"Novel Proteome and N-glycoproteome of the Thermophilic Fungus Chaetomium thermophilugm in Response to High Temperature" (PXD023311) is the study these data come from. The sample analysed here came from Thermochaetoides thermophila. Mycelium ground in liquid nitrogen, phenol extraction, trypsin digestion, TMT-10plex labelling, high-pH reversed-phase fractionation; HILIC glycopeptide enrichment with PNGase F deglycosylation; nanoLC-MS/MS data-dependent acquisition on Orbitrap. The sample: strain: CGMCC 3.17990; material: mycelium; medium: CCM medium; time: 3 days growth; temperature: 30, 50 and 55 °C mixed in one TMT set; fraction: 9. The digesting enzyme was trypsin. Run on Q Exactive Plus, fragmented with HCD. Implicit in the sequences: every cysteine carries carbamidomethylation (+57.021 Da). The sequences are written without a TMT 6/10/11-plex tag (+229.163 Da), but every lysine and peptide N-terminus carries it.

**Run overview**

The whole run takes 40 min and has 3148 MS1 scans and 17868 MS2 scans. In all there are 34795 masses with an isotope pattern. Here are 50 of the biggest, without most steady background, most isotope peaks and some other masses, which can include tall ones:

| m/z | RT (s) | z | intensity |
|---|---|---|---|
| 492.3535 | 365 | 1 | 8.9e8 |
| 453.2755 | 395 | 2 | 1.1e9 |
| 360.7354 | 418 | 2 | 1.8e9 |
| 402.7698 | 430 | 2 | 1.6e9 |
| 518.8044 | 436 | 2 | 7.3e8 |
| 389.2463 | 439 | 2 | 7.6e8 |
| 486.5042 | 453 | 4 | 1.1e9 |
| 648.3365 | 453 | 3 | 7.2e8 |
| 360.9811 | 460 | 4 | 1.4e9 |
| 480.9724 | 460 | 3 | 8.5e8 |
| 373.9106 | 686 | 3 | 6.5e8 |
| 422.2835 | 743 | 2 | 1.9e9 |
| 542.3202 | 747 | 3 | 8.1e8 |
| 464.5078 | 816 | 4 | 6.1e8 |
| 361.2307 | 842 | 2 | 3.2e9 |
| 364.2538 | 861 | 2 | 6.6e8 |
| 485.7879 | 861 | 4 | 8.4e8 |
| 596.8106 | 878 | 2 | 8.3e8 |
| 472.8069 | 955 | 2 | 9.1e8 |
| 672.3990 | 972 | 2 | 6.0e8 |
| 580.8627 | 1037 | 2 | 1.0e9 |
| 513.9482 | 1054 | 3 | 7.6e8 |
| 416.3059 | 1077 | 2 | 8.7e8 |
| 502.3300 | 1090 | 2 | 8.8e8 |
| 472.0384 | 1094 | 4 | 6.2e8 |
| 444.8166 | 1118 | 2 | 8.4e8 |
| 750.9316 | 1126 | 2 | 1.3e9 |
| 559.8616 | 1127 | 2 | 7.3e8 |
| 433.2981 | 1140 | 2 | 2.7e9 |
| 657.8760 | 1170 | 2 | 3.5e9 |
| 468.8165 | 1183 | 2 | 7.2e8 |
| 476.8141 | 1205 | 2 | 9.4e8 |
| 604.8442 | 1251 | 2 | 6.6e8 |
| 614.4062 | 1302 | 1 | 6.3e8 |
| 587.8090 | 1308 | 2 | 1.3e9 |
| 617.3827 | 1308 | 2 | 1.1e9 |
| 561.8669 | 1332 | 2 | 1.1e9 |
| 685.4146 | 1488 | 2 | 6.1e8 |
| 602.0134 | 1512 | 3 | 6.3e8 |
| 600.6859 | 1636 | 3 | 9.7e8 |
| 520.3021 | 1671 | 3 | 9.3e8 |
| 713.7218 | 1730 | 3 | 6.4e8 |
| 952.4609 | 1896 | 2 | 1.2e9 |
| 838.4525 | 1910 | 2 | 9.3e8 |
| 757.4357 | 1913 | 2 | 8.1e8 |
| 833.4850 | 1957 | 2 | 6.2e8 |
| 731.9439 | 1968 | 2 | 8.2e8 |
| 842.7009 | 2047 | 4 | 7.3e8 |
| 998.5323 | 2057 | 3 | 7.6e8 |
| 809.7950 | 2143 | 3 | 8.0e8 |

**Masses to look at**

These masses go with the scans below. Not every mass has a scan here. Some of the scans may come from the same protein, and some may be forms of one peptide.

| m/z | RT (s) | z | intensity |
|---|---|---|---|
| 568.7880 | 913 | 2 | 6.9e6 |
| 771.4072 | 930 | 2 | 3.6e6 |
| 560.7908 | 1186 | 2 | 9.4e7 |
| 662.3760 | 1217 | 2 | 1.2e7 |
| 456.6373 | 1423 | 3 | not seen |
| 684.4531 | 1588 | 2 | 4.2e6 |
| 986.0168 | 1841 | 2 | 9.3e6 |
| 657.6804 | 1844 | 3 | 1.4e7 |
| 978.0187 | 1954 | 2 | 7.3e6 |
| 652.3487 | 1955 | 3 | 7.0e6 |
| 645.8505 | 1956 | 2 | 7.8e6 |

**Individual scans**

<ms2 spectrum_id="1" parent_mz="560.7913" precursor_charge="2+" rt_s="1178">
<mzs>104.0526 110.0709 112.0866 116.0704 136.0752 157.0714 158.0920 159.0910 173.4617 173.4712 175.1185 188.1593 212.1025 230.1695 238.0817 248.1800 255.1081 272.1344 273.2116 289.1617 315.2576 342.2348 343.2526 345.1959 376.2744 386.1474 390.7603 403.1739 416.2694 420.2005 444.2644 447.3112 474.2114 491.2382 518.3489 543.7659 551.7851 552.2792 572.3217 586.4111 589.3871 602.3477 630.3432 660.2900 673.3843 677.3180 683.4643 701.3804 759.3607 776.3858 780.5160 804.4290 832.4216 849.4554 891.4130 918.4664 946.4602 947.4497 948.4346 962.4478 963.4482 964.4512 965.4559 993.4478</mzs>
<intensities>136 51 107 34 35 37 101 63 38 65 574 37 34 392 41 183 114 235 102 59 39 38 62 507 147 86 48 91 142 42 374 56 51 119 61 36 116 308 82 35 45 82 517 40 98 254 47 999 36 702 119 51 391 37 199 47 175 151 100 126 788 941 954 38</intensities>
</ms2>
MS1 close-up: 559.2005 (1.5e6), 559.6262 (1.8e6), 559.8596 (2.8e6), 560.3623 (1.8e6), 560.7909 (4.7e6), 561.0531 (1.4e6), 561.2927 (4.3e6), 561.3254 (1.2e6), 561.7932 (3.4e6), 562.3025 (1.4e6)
Suggested sequence: DVWAMNR
Assignment confidence: 99%
From: Hydrolase-like protein (CTHT_0049390, G0SB94, Chaetomium thermophilum)
Peak labels: 701.3804 b4+, 776.3858 y6+, 175.1185 y1+, 630.3432 b3+, 345.1959 b1+, 230.1695 intact tag, 832.4216 b5+, 444.2644 b2+, 552.2792 precursor-NH3++, 677.3180 y5+, 272.1344 y2-NH3+, 946.4602 b6+, 416.2694 a2+, 104.0526 imm M, 491.2382 y4+, 551.7851 precursor-H2O++, 112.0866 imm R-NH3, 158.0920 y1-NH3+, 673.3843 a4+, 403.1739 y3-NH3+, 602.3477 a3+, 159.0910 imm W, 289.1617 y2+, 474.2114 y4-NH3+, 804.4290 a5+, 918.4664 a6+, 420.2005 y3+, 660.2900 y5-NH3+, 759.3607 y6-NH3+

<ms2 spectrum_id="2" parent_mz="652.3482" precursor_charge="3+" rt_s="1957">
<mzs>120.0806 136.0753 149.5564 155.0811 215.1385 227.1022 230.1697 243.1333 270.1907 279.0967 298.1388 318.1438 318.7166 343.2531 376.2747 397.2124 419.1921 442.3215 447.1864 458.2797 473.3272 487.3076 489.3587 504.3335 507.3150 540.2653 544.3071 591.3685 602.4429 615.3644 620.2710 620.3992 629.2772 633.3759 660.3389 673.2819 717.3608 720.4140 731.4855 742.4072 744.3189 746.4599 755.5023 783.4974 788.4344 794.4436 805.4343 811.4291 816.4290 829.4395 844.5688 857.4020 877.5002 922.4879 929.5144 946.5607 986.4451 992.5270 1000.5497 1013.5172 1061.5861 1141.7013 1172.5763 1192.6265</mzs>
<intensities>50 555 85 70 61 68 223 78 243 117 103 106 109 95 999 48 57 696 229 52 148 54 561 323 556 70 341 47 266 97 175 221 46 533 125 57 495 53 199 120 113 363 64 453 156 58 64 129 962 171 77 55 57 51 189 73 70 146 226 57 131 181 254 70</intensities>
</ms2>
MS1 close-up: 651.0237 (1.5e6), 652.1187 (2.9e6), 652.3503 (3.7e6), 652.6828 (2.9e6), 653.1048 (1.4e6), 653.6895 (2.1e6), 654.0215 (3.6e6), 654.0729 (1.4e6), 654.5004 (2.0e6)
Suggested sequence: WGAPTSLDDYLMK
Assignment confidence: 99%
From: Hydrolase-like protein (CTHT_0049390, G0SB94, Chaetomium thermophilum)
Peak labels: 376.2747 y1+, 507.3150 y2+, 136.0753 imm Y, 544.3071 b3+, 1172.5763 b9+, 230.1697 intact tag, 620.3992 y3+, 829.4395 b6+, 811.4291 b6-H2O+, 742.4072 b5+, 1013.5172 y6+, 629.2772 int PTSLDD

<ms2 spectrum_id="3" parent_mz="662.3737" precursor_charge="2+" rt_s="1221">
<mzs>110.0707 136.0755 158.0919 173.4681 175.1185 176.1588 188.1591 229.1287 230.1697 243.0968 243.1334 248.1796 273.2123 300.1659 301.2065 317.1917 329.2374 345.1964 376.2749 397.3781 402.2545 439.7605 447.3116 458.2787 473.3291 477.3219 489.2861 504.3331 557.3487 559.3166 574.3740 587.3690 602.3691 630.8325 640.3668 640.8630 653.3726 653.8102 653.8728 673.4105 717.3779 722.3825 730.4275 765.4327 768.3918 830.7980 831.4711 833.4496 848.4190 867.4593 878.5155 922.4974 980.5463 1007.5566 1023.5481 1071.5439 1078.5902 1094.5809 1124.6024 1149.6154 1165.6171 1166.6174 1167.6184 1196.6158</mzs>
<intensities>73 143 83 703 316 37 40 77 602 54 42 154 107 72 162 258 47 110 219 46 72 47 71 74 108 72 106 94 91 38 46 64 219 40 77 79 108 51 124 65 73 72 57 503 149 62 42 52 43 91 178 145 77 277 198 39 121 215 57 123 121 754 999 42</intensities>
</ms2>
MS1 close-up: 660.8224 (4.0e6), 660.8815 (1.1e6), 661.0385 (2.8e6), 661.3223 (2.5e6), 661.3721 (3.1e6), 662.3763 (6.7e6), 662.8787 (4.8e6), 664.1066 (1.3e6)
Suggested sequence: ATSLYLEAAR
Assignment confidence: 99%
From: Hydrolase-like protein (CTHT_0049390, G0SB94, Chaetomium thermophilum)
Peak labels: 230.1697 intact tag, 765.4327 b5+, 175.1185 y1+, 1007.5566 b7+, 317.1917 y3+, 602.3691 b4+, 1023.5481 y9+, 878.5155 b6+, 301.2065 b1+, 922.4974 y8+, 136.0755 imm Y, 653.8728 precursor-H2O++ M+1, 1078.5902 b8+, 653.3726 precursor-H2O++, 273.2123 a1+, 489.2861 b3+, 158.0919 y1-NH3+, 229.1287 y2-NH3+, 722.3825 y6+, 402.2545 b2+, 300.1659 y3-NH3+, 574.3740 a4+, 559.3166 y5+

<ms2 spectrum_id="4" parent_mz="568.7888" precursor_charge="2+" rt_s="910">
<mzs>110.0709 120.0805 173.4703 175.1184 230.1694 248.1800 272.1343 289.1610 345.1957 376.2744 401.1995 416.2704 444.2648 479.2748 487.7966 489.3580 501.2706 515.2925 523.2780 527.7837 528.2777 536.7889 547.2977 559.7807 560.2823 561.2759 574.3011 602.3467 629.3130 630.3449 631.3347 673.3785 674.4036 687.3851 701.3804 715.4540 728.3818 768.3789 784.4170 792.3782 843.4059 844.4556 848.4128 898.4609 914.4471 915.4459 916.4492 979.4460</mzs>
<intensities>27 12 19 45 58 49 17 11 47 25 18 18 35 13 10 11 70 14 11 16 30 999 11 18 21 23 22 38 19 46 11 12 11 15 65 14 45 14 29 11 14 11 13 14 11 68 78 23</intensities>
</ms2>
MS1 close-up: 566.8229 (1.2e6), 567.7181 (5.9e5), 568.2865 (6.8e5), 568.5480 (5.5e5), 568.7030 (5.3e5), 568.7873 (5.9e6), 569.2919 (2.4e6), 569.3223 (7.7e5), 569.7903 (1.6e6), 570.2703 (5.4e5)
Compared with scan 1, the neutral mass is about 16.00 Da heavier. Shared peaks include scan 1's b1+, b2+, b3+, b4+, y1+ and y2+. Moved by the same mass: that scan's b5+ to 848.4128, y6+ to 792.3782.
Suggested sequence: DVWAM(+15.99)NR
Assignment confidence: 99%
From: Hydrolase-like protein (CTHT_0049390, G0SB94, Chaetomium thermophilum)
Peak labels: 536.7889 precursor-CH4SO++, 701.3804 b4+, 230.1694 intact tag, 345.1957 b1+, 630.3449 b3+, 175.1184 y1+, 728.3818 y6-CH4SO+, 602.3467 a3+, 444.2648 b2+, 784.4170 b5-CH4SO+, 560.2823 precursor-H2O++ M+1, 629.3130 y5-CH4SO+, 416.2704 a2+, 559.7807 precursor-H2O++, 272.1343 y2-NH3+, 898.4609 b6-CH4SO+, 848.4128 b5+, 792.3782 y6+, 289.1610 y2+

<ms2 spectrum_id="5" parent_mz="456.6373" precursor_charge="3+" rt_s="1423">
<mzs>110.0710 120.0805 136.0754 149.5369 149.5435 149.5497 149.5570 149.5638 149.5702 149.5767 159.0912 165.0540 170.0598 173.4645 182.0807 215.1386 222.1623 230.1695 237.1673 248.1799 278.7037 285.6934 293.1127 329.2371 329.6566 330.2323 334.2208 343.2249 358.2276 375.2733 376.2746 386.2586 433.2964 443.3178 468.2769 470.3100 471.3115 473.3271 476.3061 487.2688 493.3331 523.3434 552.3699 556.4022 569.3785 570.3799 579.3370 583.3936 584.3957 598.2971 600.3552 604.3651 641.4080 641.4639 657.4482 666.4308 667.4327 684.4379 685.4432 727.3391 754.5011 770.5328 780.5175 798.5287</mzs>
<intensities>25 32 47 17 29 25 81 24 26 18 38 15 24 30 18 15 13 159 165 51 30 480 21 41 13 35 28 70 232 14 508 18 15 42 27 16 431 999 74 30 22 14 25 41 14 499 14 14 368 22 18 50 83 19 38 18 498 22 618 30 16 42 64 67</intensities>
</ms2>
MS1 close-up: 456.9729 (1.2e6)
Suggested sequence: QLITIPPK
Assignment confidence: 99%
From: Hydrolase-like protein (CTHT_0049390, G0SB94, Chaetomium thermophilum)
Peak labels: 473.3271 y2+, 685.4432 b4+, 376.2746 y1+, 570.3799 y3+, 667.4327 b4-H2O+, 285.6934 y3++, 471.3115 b2+, 584.3957 b3+, 358.2276 b1+, 237.1673 y2++, 230.1695 intact tag, 798.5287 b5+, 780.5175 b5-H2O+, 443.3178 a2+, 770.5328 a5+, 556.4022 a3+, 657.4482 a4+, 330.2323 a1+, 552.3699 y3-H2O+, 666.4308 y4-NH3+, 215.1386 int IT

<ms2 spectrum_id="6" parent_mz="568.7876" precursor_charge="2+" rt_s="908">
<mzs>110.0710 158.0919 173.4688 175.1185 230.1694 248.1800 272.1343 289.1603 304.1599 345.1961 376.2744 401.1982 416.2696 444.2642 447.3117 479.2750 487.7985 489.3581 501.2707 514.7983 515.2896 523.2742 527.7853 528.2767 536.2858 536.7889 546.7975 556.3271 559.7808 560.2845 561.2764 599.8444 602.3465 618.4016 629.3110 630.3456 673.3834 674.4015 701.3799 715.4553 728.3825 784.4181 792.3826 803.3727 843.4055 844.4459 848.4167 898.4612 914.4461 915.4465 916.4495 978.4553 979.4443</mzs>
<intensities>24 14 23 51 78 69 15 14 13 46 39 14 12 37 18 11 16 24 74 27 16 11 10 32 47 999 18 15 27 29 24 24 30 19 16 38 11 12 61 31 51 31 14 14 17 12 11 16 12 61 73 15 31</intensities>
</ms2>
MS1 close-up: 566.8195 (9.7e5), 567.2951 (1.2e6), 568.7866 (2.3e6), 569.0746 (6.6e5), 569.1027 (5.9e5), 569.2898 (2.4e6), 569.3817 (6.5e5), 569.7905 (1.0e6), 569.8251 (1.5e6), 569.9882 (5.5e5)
Same precursor as scan 4 and at about the same time. The peaks in common include scan 4's b1+, b2+, b3+, b4+, b5+, y1+, y2+ and y6+.
Suggested sequence: DVWAM(+15.99)NR
Assignment confidence: 99%
From: Hydrolase-like protein (CTHT_0049390, G0SB94, Chaetomium thermophilum)
Peak labels: 536.7889 precursor-CH4SO++, 230.1694 intact tag, 701.3799 b4+, 728.3825 y6-CH4SO+, 175.1185 y1+, 345.1961 b1+, 630.3456 b3+, 444.2642 b2+, 784.4181 b5-CH4SO+, 602.3465 a3+, 560.2845 precursor-H2O++ M+1, 559.7808 precursor-H2O++, 898.4612 b6-CH4SO+, 629.3110 y5-CH4SO+, 272.1343 y2-NH3+, 289.1603 y2+, 792.3826 y6+, 158.0919 y1-NH3+, 416.2696 a2+, 673.3834 a4+, 848.4167 b5+

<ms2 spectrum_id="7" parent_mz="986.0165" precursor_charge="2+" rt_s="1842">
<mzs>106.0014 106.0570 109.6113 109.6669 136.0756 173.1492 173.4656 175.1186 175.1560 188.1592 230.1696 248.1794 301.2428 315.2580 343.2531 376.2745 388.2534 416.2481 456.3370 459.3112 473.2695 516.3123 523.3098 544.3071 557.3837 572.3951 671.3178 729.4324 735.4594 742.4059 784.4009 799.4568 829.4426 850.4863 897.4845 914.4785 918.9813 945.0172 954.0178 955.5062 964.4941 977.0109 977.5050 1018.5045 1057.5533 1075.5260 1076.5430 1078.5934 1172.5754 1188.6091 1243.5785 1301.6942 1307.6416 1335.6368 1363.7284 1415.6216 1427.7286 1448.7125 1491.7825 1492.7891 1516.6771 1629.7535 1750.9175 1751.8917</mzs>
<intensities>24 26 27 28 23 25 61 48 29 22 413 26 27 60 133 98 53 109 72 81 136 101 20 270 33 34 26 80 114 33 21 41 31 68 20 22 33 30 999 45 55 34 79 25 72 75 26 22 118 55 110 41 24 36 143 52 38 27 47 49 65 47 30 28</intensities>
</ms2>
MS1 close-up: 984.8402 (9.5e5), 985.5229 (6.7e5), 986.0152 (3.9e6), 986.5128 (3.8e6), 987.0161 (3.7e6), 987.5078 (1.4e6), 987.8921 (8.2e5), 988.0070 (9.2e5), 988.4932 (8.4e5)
Compared with scan 2, the neutral mass is about 16.00 Da heavier. Shared peaks include that scan's b3+, b5+, b6+, b9+ and y1+. Shifted by that mass: scan 2's y2+ to 523.3098.
Suggested sequence: WGAPTSLDDYLM(+15.99)K
Assignment confidence: 99%
From: Hydrolase-like protein (CTHT_0049390, G0SB94, Chaetomium thermophilum)
Peak labels: 954.0178 precursor-CH4SO++, 230.1696 intact tag, 544.3071 b3+, 1363.7284 y10-CH4SO+, 473.2695 b2+, 1172.5754 b9+, 735.4594 y4-CH4SO+, 416.2481 b1+, 516.3123 a3+, 376.2745 y1+, 459.3112 y2-CH4SO+, 977.5050 precursor-NH3++, 1057.5533 b8+, 850.4863 y5-CH4SO+, 388.2534 a1+, 1492.7891 y12-CH4SO+ M+1, 1491.7825 y12-CH4SO+, 799.4568 y4+, 1427.7286 y10+, 1335.6368 b10+, 977.0109 precursor-H2O++, 572.3951 y3-CH4SO+, 742.4059 b5+, 829.4426 b6+, 1448.7125 b11+, 1307.6416 a10+, 136.0756 imm Y, 1078.5934 y7-CH4SO+, 914.4785 y5+, 523.3098 y2+

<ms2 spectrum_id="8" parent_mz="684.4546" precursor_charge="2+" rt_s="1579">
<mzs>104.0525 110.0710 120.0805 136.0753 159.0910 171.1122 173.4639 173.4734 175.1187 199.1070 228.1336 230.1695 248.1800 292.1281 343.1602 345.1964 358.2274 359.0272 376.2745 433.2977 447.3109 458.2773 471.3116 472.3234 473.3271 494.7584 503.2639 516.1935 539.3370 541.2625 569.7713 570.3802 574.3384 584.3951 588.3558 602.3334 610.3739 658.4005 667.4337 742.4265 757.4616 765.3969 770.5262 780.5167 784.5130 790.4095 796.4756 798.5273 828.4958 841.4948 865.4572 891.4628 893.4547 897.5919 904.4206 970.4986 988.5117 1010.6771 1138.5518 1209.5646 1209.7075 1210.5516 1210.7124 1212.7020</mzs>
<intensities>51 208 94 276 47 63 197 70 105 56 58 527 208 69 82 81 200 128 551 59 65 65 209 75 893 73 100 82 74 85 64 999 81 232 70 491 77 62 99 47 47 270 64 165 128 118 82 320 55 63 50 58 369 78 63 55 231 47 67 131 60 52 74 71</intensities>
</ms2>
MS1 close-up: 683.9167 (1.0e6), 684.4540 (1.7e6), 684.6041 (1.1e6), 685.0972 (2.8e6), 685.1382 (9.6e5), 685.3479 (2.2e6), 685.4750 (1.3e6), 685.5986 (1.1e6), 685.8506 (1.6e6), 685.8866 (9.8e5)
The same neutral mass as scan 5, at another charge, but 3 min later. Recurring here: that scan's b1+, b2+, b3+, b5+, y1+, y2+ and y3+.
Suggested sequence: QLITIPPK
Assignment confidence: 99%
From: Hydrolase-like protein (CTHT_0049390, G0SB94, Chaetomium thermophilum)
Peak labels: 570.3802 y3+, 473.3271 y2+, 376.2745 y1+, 230.1695 intact tag, 798.5273 b5+, 584.3951 b3+, 471.3116 b2+, 358.2274 b1+, 780.5167 b5-H2O+, 784.5130 y5+, 667.4337 b4-H2O+, 897.5919 y6+, 770.5262 a5+, 1010.6771 y7+
Likely co-fragmented peptide: ESGVYQMGGAVLNDVPTSDDPK/4 at m/z 685.10, with 503.2639 b3+, 588.3558 y3+, 602.3334 b4+, 765.3969 b5+, 790.4095 y5+, 891.4628 y6+, 893.4547 b6+, 988.5117 y7+

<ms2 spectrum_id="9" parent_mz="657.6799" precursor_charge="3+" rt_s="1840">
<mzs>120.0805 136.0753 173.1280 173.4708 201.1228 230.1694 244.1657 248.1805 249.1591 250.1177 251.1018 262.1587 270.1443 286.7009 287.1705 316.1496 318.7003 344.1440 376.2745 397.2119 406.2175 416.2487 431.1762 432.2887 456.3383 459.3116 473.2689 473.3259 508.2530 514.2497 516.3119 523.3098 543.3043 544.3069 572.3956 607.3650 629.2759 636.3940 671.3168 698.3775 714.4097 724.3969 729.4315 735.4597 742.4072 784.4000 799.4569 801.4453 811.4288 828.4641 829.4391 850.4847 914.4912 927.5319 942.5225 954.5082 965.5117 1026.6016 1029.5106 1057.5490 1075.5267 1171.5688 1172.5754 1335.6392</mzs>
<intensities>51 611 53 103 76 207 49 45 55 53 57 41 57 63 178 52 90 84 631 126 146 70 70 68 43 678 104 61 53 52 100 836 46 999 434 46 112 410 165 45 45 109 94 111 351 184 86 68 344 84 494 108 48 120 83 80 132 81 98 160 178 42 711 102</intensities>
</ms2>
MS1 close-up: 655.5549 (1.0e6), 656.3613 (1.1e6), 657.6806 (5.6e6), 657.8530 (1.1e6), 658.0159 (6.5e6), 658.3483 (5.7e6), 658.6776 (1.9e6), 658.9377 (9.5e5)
The same neutral mass as scan 7, at another charge and at about the same time. Recurring here: that scan's b6+, b8+, b9+, b10+, y1+, y2+, y4+ and y5+.
Suggested sequence: WGAPTSLDDYLM(+15.99)K
Assignment confidence: 99%
From: Hydrolase-like protein (CTHT_0049390, G0SB94, Chaetomium thermophilum)
Peak labels: 544.3069 b3+, 523.3098 y2+, 1172.5754 b9+, 459.3116 y2-CH4SO+, 376.2745 y1+, 136.0753 imm Y, 829.4391 b6+, 572.3956 y3-CH4SO+, 636.3940 y3+, 742.4072 b5+, 811.4288 b6-H2O+, 230.1694 intact tag, 1057.5490 b8+, 965.5117 y6-CH4SO+, 629.2759 int PTSLDD, 735.4597 y4-CH4SO+, 724.3969 b5-H2O+, 850.4847 y5-CH4SO+, 473.2689 b2+, 1335.6392 b10+, 516.3119 a3+, 1029.5106 y6+, 318.7003 y3++, 799.4569 y4+, 344.1440 int LDD, 942.5225 b7+, 201.1228 int SL, 431.1762 int SLDD, 416.2487 b1+, 801.4453 a6+, 286.7009 y3-CH4SO++, 270.1443 int APT, 173.1280 int SL-CO, 316.1496 int SLD, 514.2497 int PTSLD, 914.4912 y5+, 714.4097 a5+, 262.1587 y2++

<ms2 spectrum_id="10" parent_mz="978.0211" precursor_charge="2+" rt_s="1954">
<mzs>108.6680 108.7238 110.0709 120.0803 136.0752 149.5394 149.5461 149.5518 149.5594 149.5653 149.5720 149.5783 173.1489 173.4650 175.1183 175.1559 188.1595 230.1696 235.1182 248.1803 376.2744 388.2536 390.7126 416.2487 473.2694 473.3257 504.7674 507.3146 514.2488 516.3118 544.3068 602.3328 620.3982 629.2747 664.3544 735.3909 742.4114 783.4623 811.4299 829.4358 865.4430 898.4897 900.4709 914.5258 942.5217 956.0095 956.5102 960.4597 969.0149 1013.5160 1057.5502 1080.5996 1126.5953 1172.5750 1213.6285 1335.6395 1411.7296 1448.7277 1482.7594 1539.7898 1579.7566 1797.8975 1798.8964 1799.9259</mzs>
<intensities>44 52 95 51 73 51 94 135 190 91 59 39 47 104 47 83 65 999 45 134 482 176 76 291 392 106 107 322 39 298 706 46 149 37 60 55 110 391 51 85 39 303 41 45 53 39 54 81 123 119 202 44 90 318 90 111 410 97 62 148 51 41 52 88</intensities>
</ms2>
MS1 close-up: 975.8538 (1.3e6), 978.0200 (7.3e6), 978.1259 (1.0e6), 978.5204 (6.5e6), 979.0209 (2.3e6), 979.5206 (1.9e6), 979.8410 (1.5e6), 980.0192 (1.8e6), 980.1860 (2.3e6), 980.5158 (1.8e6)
The same neutral mass as scan 2, in a different charge state and at about the same time. The peaks in common include scan 2's b3+, b5+, b6+, b9+, y1+, y2+, y3+ and y6+.
Suggested sequence: WGAPTSLDDYLMK
Assignment confidence: 99%
From: Hydrolase-like protein (CTHT_0049390, G0SB94, Chaetomium thermophilum)
Peak labels: 230.1696 intact tag, 544.3068 b3+, 376.2744 y1+, 1411.7296 y10+, 473.2694 b2+, 783.4623 y4+, 507.3146 y2+, 1172.5750 b9+, 898.4897 y5+, 516.3118 a3+, 416.2487 b1+, 1057.5502 b8+, 388.2536 a1+, 620.3982 y3+, 1539.7898 y12+, 969.0149 precursor-H2O++, 1013.5160 y6+, 1335.6395 b10+, 742.4114 b5+, 1448.7277 b11+, 1213.6285 y8+, 1126.5953 y7+, 829.4358 b6+, 136.0752 imm Y, 1482.7594 y11+, 942.5217 b7+, 1579.7566 b12+, 811.4299 b6-H2O+, 914.5258 a7+, 514.2488 int PTSLD, 629.2747 int PTSLDD

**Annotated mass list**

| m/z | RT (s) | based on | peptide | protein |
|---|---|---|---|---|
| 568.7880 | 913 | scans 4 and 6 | DVWAM(+15.99)NR | Hydrolase-like protein (G0SB94) |
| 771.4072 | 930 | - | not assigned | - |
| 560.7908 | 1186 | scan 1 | DVWAMNR | Hydrolase-like protein (G0SB94) |
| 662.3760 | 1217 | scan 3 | ATSLYLEAAR | Hydrolase-like protein (G0SB94) |
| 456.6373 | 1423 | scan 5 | QLITIPPK | Hydrolase-like protein (G0SB94) |
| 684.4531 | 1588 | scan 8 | QLITIPPK | Hydrolase-like protein (G0SB94) |
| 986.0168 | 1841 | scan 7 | WGAPTSLDDYLM(+15.99)K | Hydrolase-like protein (G0SB94) |
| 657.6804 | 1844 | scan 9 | WGAPTSLDDYLM(+15.99)K | Hydrolase-like protein (G0SB94) |
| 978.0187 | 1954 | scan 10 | WGAPTSLDDYLMK | Hydrolase-like protein (G0SB94) |
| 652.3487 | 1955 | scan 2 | WGAPTSLDDYLMK | Hydrolase-like protein (G0SB94) |
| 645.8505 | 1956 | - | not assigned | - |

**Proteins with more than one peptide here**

- Scans 1, 2, 3, 4, 5, 6, 7, 8, 9 and 10: 4 peptides of Hydrolase-like protein (CTHT_0049390, G0SB94, Chaetomium thermophilum). These scans cover residues 267-274, 471-480, 593-605 and 689-695 of its 897 residues.